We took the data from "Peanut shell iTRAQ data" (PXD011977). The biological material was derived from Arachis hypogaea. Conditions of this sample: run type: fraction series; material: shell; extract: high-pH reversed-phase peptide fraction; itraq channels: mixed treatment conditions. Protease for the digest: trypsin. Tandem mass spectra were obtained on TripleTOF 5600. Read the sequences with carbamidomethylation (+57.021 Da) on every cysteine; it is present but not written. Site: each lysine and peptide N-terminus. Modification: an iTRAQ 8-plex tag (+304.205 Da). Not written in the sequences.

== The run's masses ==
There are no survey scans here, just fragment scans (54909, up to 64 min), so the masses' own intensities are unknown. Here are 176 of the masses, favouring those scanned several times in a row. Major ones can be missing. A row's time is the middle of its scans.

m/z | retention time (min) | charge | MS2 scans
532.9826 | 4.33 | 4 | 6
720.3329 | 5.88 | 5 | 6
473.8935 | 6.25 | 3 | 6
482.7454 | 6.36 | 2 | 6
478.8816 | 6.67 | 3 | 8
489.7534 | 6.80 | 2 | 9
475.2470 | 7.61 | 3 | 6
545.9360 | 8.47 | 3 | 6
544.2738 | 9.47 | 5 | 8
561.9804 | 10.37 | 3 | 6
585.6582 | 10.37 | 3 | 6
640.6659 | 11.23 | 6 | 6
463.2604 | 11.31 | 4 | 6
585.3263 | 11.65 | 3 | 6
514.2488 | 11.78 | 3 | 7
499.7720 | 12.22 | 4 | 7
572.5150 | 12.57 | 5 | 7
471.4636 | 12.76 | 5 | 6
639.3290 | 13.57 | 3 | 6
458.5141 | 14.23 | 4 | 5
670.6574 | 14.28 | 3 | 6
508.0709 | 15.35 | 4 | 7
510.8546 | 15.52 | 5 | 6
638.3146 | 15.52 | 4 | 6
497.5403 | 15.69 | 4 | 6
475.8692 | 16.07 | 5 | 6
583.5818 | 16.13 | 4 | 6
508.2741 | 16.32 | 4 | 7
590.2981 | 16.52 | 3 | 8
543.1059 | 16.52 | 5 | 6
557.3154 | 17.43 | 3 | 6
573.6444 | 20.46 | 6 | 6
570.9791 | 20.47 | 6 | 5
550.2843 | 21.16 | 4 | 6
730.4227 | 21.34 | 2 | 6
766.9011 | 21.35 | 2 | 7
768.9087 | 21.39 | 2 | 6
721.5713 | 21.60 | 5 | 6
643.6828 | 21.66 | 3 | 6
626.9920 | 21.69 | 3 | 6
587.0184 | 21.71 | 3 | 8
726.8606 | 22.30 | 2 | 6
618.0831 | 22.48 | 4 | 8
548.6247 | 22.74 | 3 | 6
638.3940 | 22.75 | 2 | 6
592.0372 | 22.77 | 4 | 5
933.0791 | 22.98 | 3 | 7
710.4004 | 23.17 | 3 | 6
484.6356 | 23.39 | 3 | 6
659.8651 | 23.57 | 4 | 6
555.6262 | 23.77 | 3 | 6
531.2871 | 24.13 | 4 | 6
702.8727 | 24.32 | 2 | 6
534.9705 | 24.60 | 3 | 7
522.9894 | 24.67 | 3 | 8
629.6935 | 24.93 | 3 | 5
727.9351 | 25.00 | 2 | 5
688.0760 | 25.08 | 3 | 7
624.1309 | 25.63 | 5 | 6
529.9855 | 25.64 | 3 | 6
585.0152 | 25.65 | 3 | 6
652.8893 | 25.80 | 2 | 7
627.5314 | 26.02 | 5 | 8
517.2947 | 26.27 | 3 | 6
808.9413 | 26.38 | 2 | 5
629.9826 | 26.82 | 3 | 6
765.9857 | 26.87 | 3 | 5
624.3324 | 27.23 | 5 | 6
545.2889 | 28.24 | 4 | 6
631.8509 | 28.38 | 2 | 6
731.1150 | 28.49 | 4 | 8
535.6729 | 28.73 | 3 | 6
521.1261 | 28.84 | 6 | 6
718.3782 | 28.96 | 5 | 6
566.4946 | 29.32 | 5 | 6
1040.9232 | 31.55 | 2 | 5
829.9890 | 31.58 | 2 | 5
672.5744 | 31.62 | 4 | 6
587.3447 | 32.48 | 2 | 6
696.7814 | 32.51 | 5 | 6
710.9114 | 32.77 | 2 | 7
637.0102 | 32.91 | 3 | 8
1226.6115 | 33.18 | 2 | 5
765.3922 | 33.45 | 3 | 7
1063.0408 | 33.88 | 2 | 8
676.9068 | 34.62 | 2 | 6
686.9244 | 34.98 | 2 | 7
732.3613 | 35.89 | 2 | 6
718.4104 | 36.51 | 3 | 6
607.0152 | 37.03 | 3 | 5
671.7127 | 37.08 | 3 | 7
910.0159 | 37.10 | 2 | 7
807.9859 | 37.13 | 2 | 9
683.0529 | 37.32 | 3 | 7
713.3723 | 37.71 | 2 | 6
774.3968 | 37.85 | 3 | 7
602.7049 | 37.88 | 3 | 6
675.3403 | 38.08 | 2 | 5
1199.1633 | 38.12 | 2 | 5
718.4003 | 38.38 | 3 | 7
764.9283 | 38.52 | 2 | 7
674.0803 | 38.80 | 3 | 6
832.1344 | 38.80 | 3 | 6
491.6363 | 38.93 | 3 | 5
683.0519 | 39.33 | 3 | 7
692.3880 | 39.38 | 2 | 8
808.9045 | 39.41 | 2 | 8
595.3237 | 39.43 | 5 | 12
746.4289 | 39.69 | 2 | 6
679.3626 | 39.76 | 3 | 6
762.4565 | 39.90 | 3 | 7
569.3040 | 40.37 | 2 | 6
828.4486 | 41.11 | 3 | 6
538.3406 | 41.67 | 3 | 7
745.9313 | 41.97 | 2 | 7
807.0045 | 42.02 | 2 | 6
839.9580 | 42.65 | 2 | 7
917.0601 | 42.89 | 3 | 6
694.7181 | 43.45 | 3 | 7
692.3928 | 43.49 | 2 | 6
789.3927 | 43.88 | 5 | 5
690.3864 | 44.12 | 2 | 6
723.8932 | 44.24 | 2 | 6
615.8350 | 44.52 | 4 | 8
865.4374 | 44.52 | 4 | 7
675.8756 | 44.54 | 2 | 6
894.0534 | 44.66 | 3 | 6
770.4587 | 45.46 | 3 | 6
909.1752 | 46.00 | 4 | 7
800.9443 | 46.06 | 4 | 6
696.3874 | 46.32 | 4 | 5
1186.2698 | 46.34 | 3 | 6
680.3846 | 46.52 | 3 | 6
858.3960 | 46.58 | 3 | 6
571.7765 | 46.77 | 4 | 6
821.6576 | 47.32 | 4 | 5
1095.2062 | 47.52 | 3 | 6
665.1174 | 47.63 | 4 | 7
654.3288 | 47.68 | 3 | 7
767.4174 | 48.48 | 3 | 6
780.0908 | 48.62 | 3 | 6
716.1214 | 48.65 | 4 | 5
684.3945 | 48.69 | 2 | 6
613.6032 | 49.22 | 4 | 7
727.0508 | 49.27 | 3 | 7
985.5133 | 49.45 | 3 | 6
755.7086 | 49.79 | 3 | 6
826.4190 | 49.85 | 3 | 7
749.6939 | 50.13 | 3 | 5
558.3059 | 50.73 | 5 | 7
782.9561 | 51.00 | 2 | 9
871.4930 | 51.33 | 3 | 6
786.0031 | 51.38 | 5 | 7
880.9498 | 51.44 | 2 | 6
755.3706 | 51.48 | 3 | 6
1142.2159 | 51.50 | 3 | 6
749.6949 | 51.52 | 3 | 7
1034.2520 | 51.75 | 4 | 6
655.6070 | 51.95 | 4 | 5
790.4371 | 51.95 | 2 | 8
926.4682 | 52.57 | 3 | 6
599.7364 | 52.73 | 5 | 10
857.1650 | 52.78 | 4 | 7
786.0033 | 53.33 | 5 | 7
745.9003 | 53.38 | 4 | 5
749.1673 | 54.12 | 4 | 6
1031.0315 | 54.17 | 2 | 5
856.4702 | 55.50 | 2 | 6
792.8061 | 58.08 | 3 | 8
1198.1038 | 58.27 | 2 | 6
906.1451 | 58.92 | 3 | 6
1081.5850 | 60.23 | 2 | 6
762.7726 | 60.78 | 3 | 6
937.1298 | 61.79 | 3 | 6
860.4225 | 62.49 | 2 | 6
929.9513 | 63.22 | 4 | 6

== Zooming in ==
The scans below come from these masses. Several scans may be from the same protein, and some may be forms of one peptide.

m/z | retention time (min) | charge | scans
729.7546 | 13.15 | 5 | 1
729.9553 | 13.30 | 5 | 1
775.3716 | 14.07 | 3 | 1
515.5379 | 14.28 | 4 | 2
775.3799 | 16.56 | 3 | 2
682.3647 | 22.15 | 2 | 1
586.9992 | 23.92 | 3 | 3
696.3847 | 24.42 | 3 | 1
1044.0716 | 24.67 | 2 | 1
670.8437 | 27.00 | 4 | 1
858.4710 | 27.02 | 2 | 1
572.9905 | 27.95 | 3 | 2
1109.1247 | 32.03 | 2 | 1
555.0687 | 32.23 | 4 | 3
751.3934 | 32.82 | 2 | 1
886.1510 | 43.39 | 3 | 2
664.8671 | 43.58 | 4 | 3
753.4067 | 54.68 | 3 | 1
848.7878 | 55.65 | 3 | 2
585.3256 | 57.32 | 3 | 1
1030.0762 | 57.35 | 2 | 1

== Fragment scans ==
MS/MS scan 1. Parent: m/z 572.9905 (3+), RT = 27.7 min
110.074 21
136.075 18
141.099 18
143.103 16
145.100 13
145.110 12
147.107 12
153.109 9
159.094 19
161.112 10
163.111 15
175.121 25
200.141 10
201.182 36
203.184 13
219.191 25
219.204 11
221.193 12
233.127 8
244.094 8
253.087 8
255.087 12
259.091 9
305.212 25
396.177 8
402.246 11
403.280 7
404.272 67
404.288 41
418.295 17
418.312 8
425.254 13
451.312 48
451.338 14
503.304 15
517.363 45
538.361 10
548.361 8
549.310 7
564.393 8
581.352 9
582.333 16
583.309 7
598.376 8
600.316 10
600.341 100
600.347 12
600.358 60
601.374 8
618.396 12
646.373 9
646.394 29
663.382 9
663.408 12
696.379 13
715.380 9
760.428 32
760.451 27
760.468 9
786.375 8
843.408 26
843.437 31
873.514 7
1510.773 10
Annotated peaks: 175.121 (y1), 402.246 (y3), 503.304 (y4), 600.347 (y5), 715.380 (y6), 843.437 (y8), 600.316 (y11^2+), 404.288 (b1), 517.363 (b2), 760.451 (b4), 582.333 (y5-H2O), 583.309 (y5-NH3), 244.094 (internal GAD), 305.212 (tag ion)
Top candidate: VLENLGADPTNIR at M+1
Assignment confidence: firm

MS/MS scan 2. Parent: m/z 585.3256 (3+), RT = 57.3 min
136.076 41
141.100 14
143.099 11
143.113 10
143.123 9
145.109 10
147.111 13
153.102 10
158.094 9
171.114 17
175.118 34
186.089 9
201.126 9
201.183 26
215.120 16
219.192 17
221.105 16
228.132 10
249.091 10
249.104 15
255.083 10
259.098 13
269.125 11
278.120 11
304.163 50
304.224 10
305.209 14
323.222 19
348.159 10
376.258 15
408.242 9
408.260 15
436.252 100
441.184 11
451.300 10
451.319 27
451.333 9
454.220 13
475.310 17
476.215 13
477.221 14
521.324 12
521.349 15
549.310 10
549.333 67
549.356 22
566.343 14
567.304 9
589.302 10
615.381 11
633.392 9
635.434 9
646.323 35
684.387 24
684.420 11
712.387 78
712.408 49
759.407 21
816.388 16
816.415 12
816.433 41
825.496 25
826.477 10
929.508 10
Annotated peaks: 175.118 (y1), 304.163 (y2), 476.215 (y4), 589.302 (y5), 646.323 (y6), 759.407 (y7), 816.415 (y8), 929.508 (y9), 436.252 (b1), 549.333 (b2), 712.408 (b3), 825.496 (b4), 158.094 (y1-NH3), 408.260 (a1), 521.349 (a2), 684.420 (a3), 171.114 (internal IG), 136.076 (imm. Y)
Top candidate: MLYIIGLGLGDER
Assignment confidence: firm

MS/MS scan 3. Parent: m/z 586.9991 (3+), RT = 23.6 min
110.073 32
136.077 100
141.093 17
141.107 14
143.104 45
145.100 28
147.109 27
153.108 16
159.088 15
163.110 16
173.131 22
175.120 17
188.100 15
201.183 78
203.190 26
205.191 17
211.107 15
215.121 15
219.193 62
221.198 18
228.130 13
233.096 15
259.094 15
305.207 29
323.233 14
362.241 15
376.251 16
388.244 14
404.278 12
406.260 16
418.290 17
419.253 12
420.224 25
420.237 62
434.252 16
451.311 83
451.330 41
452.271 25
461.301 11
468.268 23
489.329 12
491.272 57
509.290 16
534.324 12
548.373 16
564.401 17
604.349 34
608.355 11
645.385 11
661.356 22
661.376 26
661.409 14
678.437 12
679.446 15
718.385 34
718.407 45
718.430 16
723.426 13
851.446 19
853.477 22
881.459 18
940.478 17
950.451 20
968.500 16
Annotated peaks: 451.311 (y1), 564.401 (y2), 678.437 (y3), 420.237 (b1), 491.272 (b2), 604.349 (b3), 661.376 (b4), 718.407 (b5), 881.459 (b6), 968.500 (b7), 661.409 (y3-NH3), 228.130 (internal LGG), 136.077 (imm. Y)
Top candidate: DALGGYSINLK
Assignment confidence: good

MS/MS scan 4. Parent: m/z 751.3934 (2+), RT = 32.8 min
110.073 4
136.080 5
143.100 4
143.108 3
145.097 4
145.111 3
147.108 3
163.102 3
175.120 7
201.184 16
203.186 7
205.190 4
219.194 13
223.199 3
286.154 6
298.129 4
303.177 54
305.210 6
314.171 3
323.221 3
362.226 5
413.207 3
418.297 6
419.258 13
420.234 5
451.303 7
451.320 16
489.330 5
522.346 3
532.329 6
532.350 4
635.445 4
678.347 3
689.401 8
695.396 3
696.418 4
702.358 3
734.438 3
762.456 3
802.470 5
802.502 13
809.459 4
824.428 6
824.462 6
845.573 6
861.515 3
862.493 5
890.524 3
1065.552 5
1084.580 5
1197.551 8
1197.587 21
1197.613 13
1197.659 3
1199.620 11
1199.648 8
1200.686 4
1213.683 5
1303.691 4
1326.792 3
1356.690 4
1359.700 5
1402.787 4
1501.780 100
Annotated peaks: 175.120 (y1), 303.177 (y2), 678.347 (y5), 419.258 (b2), 532.329 (b3), 695.396 (b4), 824.462 (b5), 1084.580 (b7), 1199.620 (b8), 286.154 (y2-NH3), 1065.552 (y8-H2O), 1501.780 (precursor), 305.210 (tag ion)
Top candidate: GGLYEFLDQR
Assignment confidence: firm

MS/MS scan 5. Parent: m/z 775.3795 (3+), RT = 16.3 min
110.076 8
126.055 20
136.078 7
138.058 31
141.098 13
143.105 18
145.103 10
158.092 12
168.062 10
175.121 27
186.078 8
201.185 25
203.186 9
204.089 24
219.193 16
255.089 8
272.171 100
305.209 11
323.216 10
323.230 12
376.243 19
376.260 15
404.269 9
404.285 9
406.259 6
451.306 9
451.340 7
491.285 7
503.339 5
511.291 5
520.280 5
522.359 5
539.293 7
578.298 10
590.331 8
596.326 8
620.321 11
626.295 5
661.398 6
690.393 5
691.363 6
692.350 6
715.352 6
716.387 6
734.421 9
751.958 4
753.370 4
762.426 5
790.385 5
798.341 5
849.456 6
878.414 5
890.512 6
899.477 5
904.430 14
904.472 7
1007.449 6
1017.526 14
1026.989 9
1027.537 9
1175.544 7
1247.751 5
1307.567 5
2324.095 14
Annotated peaks: 175.121 (y1), 590.331 (y6), 904.472 (y9), 1017.526 (y10), 376.243 (b1), 491.285 (b2), 620.321 (b3), 691.363 (b4), 158.092 (y1-NH3)
Top candidate: AN[+0.9840]EAASADSNAINEAAAVSSR
Assignment confidence: fair

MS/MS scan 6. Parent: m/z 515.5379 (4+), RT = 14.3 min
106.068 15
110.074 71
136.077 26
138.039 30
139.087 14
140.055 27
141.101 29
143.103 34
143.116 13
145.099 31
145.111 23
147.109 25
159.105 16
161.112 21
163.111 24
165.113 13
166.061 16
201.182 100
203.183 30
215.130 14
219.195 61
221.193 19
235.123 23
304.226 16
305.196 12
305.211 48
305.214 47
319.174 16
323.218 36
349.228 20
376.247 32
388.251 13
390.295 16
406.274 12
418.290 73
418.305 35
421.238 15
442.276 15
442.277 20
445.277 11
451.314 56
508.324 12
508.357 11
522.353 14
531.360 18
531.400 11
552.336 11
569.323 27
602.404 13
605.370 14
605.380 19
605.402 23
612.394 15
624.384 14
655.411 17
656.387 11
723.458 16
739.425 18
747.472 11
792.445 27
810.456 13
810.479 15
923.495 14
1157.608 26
Annotated peaks: 451.314 (y1), 655.411 (y3), 792.445 (y4), 923.495 (y5), 1157.608 (y7), 418.290 (b1), 602.404 (b3), 390.295 (a1), 110.074 (imm. H), 305.211 (tag ion)
Top candidate: IIADGQPHMHGFK
Assignment confidence: good

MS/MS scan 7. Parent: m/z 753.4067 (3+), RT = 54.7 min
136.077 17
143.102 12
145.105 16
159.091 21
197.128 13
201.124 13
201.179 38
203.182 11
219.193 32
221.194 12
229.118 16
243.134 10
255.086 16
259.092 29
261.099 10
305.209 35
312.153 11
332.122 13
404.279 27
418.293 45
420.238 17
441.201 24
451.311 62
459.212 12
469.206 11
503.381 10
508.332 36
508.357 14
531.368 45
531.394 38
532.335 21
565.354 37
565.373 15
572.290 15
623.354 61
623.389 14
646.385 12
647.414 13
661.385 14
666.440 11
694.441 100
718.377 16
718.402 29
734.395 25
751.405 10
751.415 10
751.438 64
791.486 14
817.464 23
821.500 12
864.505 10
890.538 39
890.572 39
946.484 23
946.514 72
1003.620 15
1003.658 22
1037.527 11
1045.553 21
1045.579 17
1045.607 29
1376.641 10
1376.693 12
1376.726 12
Annotated peaks: 451.311 (y1), 565.354 (y2), 751.438 (y3), 404.279 (b1), 532.335 (b2), 661.385 (b3), 718.402 (b4), 817.464 (b5), 946.514 (b6), 1045.579 (b7), 1376.693 (b10-H2O), 159.091 (imm. W), 305.209 (tag ion)
Top candidate: VQEGVEVFDSIWNK
Assignment confidence: firm

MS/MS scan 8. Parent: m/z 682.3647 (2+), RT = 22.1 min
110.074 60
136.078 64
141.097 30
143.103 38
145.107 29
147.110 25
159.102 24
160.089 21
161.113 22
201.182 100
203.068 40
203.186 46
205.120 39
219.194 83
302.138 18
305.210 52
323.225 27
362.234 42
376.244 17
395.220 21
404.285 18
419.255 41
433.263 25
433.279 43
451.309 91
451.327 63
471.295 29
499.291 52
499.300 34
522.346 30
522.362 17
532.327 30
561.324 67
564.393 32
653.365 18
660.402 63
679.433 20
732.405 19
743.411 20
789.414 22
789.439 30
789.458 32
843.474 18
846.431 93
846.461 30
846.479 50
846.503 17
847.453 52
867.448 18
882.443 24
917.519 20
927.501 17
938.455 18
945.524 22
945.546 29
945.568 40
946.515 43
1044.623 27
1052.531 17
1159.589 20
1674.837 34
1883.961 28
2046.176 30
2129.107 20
Annotated peaks: 205.120 (y2), 433.279 (b1), 561.324 (b2), 660.402 (b3), 789.439 (b4), 846.461 (b5), 945.524 (b6), 302.138 (y3-H2O), 305.210 (tag ion)
Top candidate: QQVEGVVDSV
Assignment confidence: good

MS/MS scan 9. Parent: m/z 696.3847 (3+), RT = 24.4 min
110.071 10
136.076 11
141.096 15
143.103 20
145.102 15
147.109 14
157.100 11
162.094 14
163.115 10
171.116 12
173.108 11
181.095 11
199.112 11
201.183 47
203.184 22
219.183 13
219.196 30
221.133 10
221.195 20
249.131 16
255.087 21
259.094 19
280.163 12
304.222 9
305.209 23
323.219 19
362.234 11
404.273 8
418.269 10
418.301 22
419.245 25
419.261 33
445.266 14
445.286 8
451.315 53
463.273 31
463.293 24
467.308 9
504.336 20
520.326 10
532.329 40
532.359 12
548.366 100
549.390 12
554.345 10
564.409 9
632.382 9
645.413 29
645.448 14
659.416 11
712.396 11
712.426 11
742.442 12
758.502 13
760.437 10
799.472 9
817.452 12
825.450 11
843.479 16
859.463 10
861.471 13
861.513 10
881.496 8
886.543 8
Annotated peaks: 451.315 (y1), 548.366 (y2), 881.496 (y5), 362.234 (b1), 463.273 (b2), 659.416 (b4), 760.437 (b5), 861.513 (b6), 445.266 (b2-H2O), 742.442 (b5-H2O), 843.479 (b6-H2O), 532.329 (a3), 305.209 (tag ion)
Top candidate: GTPVTTPTFFADPK
Assignment confidence: firm

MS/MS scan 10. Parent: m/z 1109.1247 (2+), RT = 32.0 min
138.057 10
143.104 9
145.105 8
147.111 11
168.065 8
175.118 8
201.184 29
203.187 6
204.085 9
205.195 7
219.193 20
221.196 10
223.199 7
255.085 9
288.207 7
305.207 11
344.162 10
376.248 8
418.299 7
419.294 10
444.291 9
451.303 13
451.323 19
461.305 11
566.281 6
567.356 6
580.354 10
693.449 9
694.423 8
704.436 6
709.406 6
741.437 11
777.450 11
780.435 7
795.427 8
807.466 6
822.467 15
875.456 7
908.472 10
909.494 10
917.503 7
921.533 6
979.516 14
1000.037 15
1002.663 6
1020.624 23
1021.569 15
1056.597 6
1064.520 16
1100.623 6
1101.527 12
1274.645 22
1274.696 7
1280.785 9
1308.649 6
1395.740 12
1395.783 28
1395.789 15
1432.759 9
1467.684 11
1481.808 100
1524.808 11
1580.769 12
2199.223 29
Annotated peaks: 451.323 (y1), 580.354 (y2), 693.449 (y3), 461.305 (b1), 822.467 (b4), 921.533 (b5), 1020.624 (b6), 567.356 (b7^2+), 1280.785 (b8), 1395.789 (b9), 1524.808 (b10), 875.456 (b12-NH3^2+), 1100.623 (precursor-NH3^2+)
Top candidate: RPYTVVLFDEIEK
Assignment confidence: good
Could also be: RPYSVILFDEIEK, speculative
The fragments do not clearly separate these candidates.

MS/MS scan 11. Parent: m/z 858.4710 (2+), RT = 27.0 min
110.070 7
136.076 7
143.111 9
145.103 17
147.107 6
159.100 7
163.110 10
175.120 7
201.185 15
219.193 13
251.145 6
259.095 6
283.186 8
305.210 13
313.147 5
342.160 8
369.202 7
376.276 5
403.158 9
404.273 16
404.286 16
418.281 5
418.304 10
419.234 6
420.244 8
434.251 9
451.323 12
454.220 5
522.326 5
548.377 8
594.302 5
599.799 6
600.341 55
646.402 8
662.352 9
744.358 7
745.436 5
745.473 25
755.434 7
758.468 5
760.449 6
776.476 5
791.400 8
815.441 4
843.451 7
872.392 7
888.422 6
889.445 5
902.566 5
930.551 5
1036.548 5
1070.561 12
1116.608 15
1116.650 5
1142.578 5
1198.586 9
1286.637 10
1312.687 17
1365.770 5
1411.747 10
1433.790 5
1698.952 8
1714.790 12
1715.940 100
Annotated peaks: 175.120 (y1), 600.341 (y5), 1070.561 (y10), 1312.687 (y12), 404.286 (b1), 646.402 (b3), 760.449 (b4), 930.551 (b6), 1116.608 (b8), 1411.747 (b11-NH3), 902.566 (a6), 305.210 (tag ion)
Top candidate: VLENLGADPTNIR
Assignment confidence: firm

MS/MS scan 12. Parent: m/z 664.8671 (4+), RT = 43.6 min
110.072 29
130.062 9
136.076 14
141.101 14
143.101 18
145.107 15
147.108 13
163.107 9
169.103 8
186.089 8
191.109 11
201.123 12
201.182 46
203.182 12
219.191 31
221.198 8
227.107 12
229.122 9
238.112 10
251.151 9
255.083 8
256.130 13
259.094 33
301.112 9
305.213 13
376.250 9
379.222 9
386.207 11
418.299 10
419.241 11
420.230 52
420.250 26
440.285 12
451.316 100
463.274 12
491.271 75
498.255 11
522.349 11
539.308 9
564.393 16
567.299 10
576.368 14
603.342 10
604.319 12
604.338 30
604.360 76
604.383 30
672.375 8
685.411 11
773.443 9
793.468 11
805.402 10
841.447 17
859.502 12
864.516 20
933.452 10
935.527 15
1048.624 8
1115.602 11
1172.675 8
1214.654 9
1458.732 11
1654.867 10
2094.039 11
Annotated peaks: 451.316 (y1), 564.393 (y2), 864.516 (y6), 935.527 (y7), 1048.624 (y8), 420.230 (b1), 491.271 (b2), 604.360 (b3), 463.274 (a2), 576.368 (a3), 301.112 (internal GGAD), 498.255 (internal PASLE), 110.072 (imm. H), 305.213 (tag ion)
Top candidate: DALPASLEELQHLAGGADIK
Assignment confidence: good

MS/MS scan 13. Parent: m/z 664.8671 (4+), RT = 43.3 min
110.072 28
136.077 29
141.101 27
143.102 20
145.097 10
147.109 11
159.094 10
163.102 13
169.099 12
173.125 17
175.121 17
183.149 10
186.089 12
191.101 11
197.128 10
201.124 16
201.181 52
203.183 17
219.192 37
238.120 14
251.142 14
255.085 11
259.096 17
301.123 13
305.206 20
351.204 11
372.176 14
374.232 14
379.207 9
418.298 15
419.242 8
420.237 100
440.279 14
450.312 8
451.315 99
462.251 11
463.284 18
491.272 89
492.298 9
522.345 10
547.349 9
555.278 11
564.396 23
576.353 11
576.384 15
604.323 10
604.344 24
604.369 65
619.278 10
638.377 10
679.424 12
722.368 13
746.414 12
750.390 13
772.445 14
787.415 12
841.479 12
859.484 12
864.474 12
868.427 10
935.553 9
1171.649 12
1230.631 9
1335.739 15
The same precursor as scan 12 and at about the same time. Recurring here: that scan's b1, b2, y1 and y2.
Annotated peaks: 451.315 (y1), 564.396 (y2), 679.424 (y3), 746.414 (y19^3+), 420.237 (b1), 491.272 (b2), 772.445 (b5), 859.484 (b6), 1230.631 (b9), 173.125 (internal SL-CO), 201.124 (internal SL), 372.176 (internal LEE), 379.207 (internal LQH), 110.072 (imm. H)
Top candidate: DALPASLEELQHLAGGADIK
Assignment confidence: firm

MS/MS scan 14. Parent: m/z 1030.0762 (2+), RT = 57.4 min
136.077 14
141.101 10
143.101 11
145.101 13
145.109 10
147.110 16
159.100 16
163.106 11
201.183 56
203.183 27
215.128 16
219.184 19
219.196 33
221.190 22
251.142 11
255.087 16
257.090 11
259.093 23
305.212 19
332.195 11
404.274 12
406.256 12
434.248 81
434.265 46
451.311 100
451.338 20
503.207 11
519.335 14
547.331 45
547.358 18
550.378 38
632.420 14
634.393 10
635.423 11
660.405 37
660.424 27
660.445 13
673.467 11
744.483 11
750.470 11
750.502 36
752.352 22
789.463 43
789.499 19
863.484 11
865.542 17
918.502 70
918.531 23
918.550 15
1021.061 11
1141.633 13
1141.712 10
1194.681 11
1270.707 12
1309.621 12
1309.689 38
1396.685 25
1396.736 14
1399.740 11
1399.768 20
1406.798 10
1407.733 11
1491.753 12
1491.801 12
Annotated peaks: 451.311 (y1), 550.378 (y2), 750.502 (y4), 865.542 (y5), 1270.707 (y8), 1399.768 (y9), 434.248 (b1), 547.331 (b2), 660.424 (b3), 789.463 (b4), 918.502 (b5), 1309.689 (b8), 1396.736 (b9), 1491.801 (b10-H2O), 406.256 (a1), 519.335 (a2), 632.420 (a3), 259.093 (internal EE), 136.077 (imm. Y), 305.212 (tag ion)
Top candidate: ELLEEIYDSIVK
Assignment confidence: firm

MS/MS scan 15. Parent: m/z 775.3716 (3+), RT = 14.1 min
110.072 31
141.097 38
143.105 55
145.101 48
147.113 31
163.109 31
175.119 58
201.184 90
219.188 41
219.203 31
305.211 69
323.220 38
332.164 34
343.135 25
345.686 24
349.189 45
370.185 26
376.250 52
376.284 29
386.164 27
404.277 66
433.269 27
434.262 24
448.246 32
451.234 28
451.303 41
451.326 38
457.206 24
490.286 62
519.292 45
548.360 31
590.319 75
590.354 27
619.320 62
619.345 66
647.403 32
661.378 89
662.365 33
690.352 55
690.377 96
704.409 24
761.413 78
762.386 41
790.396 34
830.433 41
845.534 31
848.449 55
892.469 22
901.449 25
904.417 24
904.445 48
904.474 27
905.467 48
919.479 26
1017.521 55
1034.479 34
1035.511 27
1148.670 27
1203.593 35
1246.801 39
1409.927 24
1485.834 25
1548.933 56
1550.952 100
Annotated peaks: 175.119 (y1), 349.189 (y3), 448.246 (y4), 519.292 (y5), 590.319 (y6), 790.396 (y8), 904.445 (y9), 1017.521 (y10), 1203.593 (y12), 376.250 (b1), 490.286 (b2), 619.345 (b3), 690.377 (b4), 761.413 (b5), 848.449 (b6), 919.479 (b7), 830.433 (b6-H2O), 386.164 (internal NEAA), 305.211 (tag ion)
Top candidate: ANEAASADSN[+0.9840]AINEAAAVSSR
Assignment confidence: good
Could also be: ANEAASADSNAINEAAAVSSR at M+1, speculative
A deamidated peptide is hard to tell from a heavier isotope of the unmodified one.

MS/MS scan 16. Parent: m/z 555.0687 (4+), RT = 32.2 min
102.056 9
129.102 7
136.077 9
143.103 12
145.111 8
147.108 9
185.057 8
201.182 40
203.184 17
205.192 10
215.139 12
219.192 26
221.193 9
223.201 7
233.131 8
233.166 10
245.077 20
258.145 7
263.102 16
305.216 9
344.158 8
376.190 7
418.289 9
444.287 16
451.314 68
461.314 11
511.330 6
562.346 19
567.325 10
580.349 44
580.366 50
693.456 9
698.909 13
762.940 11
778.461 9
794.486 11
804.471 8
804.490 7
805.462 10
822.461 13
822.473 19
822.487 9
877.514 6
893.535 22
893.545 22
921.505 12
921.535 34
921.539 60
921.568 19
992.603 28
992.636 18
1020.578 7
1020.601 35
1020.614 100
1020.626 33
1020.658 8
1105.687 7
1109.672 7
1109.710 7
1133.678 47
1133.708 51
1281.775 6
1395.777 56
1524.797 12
Same neutral mass as scan 10, in a different charge state and at about the same time. Recurring here: scan 10's b1, b4, b5, b6, b9, y1, y2 and y3.
Annotated peaks: 451.314 (y1), 580.366 (y2), 693.456 (y3), 822.487 (y4), 461.314 (b1), 822.473 (b4), 921.539 (b5), 1020.614 (b6), 1133.708 (b7), 1395.777 (b9), 562.346 (y2-H2O), 804.471 (b4-H2O), 805.462 (b4-NH3), 794.486 (a4), 893.545 (a5), 102.056 (imm. E), 136.077 (imm. Y)
Top candidate: RPYTVVLFDEIEK
Assignment confidence: firm

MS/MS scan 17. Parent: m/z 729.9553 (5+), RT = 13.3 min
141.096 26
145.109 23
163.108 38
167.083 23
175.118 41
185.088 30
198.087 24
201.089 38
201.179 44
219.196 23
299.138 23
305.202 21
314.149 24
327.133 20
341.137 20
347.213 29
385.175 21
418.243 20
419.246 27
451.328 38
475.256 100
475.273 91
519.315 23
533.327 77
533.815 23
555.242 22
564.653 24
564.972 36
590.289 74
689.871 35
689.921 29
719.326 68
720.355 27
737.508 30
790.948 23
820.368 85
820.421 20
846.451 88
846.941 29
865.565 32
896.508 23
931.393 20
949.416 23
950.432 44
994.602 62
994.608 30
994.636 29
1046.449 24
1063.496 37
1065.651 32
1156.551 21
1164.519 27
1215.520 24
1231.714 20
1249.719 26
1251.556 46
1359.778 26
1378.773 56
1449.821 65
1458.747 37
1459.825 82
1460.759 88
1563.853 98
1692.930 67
Annotated peaks: 175.118 (y1), 418.243 (y4), 475.256 (y5), 590.289 (y6), 719.326 (y7), 820.368 (y8), 949.416 (y9), 1164.519 (y11), 1251.556 (y12), 737.508 (b1), 865.565 (b2), 994.608 (b3), 1065.651 (b4), 533.327 (b4^2+), 1249.719 (b6), 1378.773 (b7), 1449.821 (b8), 1563.853 (b9), 846.451 (b10^2+), 931.393 (y9-H2O), 1046.449 (y10-NH3), 1231.714 (b6-H2O)
Top candidate: KQEAPSEANQVASSAESASTNETEDGAATR at M+1
Assignment confidence: firm

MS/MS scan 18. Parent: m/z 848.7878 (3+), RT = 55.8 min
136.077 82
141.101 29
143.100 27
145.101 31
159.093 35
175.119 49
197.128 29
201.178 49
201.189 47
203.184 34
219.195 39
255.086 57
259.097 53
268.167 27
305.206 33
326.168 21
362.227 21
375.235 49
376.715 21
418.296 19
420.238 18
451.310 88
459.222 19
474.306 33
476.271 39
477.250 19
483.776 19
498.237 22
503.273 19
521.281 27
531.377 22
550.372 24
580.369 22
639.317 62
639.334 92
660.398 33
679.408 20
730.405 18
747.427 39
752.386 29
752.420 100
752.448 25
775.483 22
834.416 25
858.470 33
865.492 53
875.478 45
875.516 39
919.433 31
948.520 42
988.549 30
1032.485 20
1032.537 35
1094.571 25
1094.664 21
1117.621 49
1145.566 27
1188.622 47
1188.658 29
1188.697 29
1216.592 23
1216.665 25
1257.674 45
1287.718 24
Annotated peaks: 175.119 (y1), 375.235 (y3), 474.306 (y4), 660.398 (y6), 747.427 (y7), 875.478 (y8), 1117.621 (y10), 1188.658 (y11), 1287.718 (y12), 362.227 (b1), 476.271 (b2), 639.334 (b3), 752.420 (b4), 865.492 (b5), 1257.674 (b8), 730.405 (y7-NH3), 858.470 (y8-NH3), 136.077 (imm. Y)
Top candidate: GNYLLTQYVAELQSSVVTVR
Assignment confidence: firm

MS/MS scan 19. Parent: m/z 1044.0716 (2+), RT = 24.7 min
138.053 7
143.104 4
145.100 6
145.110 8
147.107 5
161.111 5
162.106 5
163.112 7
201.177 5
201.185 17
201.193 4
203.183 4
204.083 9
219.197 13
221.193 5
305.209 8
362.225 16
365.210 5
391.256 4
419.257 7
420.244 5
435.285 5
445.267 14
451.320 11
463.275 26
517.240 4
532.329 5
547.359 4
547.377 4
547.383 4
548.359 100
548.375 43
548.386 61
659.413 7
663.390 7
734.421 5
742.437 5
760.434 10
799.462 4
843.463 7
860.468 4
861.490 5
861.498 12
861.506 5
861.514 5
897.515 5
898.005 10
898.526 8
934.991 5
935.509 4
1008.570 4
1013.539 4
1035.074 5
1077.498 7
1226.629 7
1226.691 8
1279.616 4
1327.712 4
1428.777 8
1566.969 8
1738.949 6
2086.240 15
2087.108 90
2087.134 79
The same neutral mass as scan 9, at another charge and at about the same time. Shared peaks include scan 9's b2, b4, b6, y1 and y2.
Annotated peaks: 451.320 (y1), 548.375 (y2), 663.390 (y3), 734.421 (y4), 1226.691 (y8), 1327.712 (y9), 1428.777 (y10), 463.275 (b2), 659.413 (b4), 861.498 (b6), 445.267 (b2-H2O), 742.437 (b5-H2O), 435.285 (a2), 532.329 (a3), 1035.074 (precursor-H2O^2+)
Top candidate: GTPVTTPTFFADPK
Assignment confidence: firm

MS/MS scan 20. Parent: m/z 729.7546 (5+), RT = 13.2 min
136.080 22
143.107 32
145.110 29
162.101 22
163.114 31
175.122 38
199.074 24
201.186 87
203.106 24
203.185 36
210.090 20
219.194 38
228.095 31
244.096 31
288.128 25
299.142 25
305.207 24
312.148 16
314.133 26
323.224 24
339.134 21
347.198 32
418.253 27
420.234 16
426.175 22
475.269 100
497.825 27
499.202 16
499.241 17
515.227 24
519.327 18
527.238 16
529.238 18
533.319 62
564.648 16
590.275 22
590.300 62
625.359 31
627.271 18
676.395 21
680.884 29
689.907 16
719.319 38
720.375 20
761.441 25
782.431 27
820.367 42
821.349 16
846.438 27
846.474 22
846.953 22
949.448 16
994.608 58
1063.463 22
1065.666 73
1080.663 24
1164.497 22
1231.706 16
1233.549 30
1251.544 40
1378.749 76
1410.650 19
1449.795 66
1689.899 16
Annotated peaks: 175.122 (y1), 347.198 (y3), 475.269 (y5), 590.300 (y6), 719.319 (y7), 820.367 (y8), 1063.463 (y10), 1164.497 (y11), 1251.544 (y12), 994.608 (b3), 1065.666 (b4), 533.319 (b4^2+), 1449.795 (b8), 782.431 (b9^2+), 846.474 (b10^2+), 1233.549 (y12-H2O), 1231.706 (b6-H2O), 680.884 (b7-H2O^2+), 314.133 (internal PSE), 627.271 (internal PSEANQ)
Top candidate: KQEAPSEANQVASSAESASTNETEDGAATR
Assignment confidence: good

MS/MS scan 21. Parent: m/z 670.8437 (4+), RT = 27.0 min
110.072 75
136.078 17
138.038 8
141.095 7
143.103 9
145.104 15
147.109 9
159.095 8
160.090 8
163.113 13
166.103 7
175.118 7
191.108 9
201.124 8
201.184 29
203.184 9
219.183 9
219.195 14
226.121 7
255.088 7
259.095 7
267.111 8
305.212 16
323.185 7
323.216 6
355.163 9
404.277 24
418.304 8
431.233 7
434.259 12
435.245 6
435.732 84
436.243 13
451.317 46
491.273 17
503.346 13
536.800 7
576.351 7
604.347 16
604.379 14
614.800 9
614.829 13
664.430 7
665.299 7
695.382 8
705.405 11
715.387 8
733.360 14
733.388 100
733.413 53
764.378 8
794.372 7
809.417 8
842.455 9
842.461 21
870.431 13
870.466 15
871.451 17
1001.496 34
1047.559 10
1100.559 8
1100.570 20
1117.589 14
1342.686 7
Annotated peaks: 451.317 (y1), 695.382 (y3), 404.277 (b1), 503.346 (b2), 1047.559 (b7), 305.212 (tag ion)
Top candidate: VVTVDDNPQEILNEDDEK
Assignment confidence: good

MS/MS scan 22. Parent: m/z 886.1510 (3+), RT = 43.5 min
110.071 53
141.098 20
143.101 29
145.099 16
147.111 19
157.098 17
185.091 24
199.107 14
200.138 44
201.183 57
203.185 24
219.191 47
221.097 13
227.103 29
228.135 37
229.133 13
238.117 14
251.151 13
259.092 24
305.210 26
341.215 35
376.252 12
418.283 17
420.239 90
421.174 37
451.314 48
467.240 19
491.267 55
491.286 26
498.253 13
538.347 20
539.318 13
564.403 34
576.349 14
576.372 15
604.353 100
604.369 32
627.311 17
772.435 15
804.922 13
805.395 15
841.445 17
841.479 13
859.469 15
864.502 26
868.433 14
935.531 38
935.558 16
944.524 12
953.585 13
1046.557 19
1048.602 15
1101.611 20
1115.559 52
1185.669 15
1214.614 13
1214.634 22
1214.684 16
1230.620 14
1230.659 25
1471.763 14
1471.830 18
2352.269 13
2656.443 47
The same neutral mass as scan 12, in a different charge state and at about the same time. Recurring here: scan 12's b1, b3, y1, y2, y6 and y8.
Annotated peaks: 451.314 (y1), 564.403 (y2), 864.502 (y6), 935.558 (y7), 1048.602 (y8), 1185.669 (y9), 420.239 (b1), 491.286 (b2), 604.353 (b3), 772.435 (b5), 859.469 (b6), 1101.611 (b8), 1230.659 (b9), 1471.763 (b11), 804.922 (b12^2+), 841.479 (b6-H2O), 576.372 (a3), 2656.443 (precursor), 498.253 (internal PASLE), 110.071 (imm. H), 305.210 (tag ion)
Top candidate: DALPASLEELQHLAGGADIK
Assignment confidence: firm

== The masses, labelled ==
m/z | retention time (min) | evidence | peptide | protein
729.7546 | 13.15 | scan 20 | KQEAPSEANQVASSAESASTNETEDGAATR | SEC7 domain-containing protein (A0A444ZAW5)
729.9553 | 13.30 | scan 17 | KQEAPSEANQVASSAESASTNETEDGAATR at M+1 | SEC7 domain-containing protein (A0A444ZAW5)
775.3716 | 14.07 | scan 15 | ANEAASADSN[+0.9840]AINEAAAVSSR | CCR4-NOT transcription complex subunit (A0A445AZE7)
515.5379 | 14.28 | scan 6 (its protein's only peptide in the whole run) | IIADGQPHMHGFK | Uricase (A0A445AJQ0) (rests on one peptide)
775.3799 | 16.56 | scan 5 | AN[+0.9840]EAASADSNAINEAAAVSSR (uncertain) | CCR4-NOT transcription complex subunit (A0A445AZE7), if the peptide is right
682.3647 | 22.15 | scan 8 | QQVEGVVDSV | MSP domain-containing protein (A0A444Y6P3)
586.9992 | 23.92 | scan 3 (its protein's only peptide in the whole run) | DALGGYSINLK | Pseudouridine-5'-phosphate glycosidase (A0A444X796) (rests on one peptide)
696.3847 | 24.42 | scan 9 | GTPVTTPTFFADPK | DUF5110 domain-containing protein (A0A444WVB5)
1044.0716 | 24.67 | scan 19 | GTPVTTPTFFADPK | DUF5110 domain-containing protein (A0A444WVB5)
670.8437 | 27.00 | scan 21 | VVTVDDNPQEILNEDDEK | Factor of DNA methylation (A0A444XBT6)
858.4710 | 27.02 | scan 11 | VLENLGADPTNIR | Clp R domain-containing protein (A0A445C1V2)
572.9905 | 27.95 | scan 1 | VLENLGADPTNIR at M+1 | Clp R domain-containing protein (A0A445C1V2)
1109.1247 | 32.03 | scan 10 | RPYTVVLFDEIEK | Clp R domain-containing protein (A0A445C1V2)
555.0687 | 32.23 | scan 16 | RPYTVVLFDEIEK | Clp R domain-containing protein (A0A445C1V2)
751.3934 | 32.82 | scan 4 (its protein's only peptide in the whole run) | GGLYEFLDQR | PFK (rests on one peptide)
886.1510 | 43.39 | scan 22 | DALPASLEELQHLAGGADIK | SEC7 domain-containing protein (A0A444ZAW5)
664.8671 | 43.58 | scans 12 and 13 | DALPASLEELQHLAGGADIK | SEC7 domain-containing protein (A0A444ZAW5)
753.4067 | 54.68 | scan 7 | VQEGVEVFDSIWNK | CCR4-NOT transcription complex subunit (A0A445AZE7)
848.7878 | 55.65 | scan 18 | GNYLLTQYVAELQSSVVTVR | DUF5110 domain-containing protein (A0A444WVB5)
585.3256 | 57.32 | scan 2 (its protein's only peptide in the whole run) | MLYIIGLGLGDER | diphthine methyl ester synthase (A0A445EKN9) (rests on one peptide)
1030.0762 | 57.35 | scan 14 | ELLEEIYDSIVK | SEC7 domain-containing protein (A0A444ZAW5)

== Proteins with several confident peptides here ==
- Scans 1, 10, 11 and 16: 2 peptides of Clp R domain-containing protein (Ahy_A08g041178, A0A445C1V2). These scans cover residues 248-260 and 742-754 of its 958 residues.
- Scans 7 and 15: 2 peptides of CCR4-NOT transcription complex subunit (Ahy_B01g056735, A0A445AZE7). These scans cover residues 18-31 and 468-488 of its 891 residues. Scan 5 may belong here too.
- Scans 9, 18 and 19: 2 peptides of DUF5110 domain-containing protein (Ahy_Scaffold1g107315, A0A444WVB5). These scans cover residues 577-590 and 700-719 of its 1038 residues.
- Scans 12, 13, 14, 17, 20 and 22: 3 peptides of SEC7 domain-containing protein (Ahy_B04g068880, A0A444ZAW5). These scans cover residues 44-73, 284-303 and 744-755 of its 1757 residues.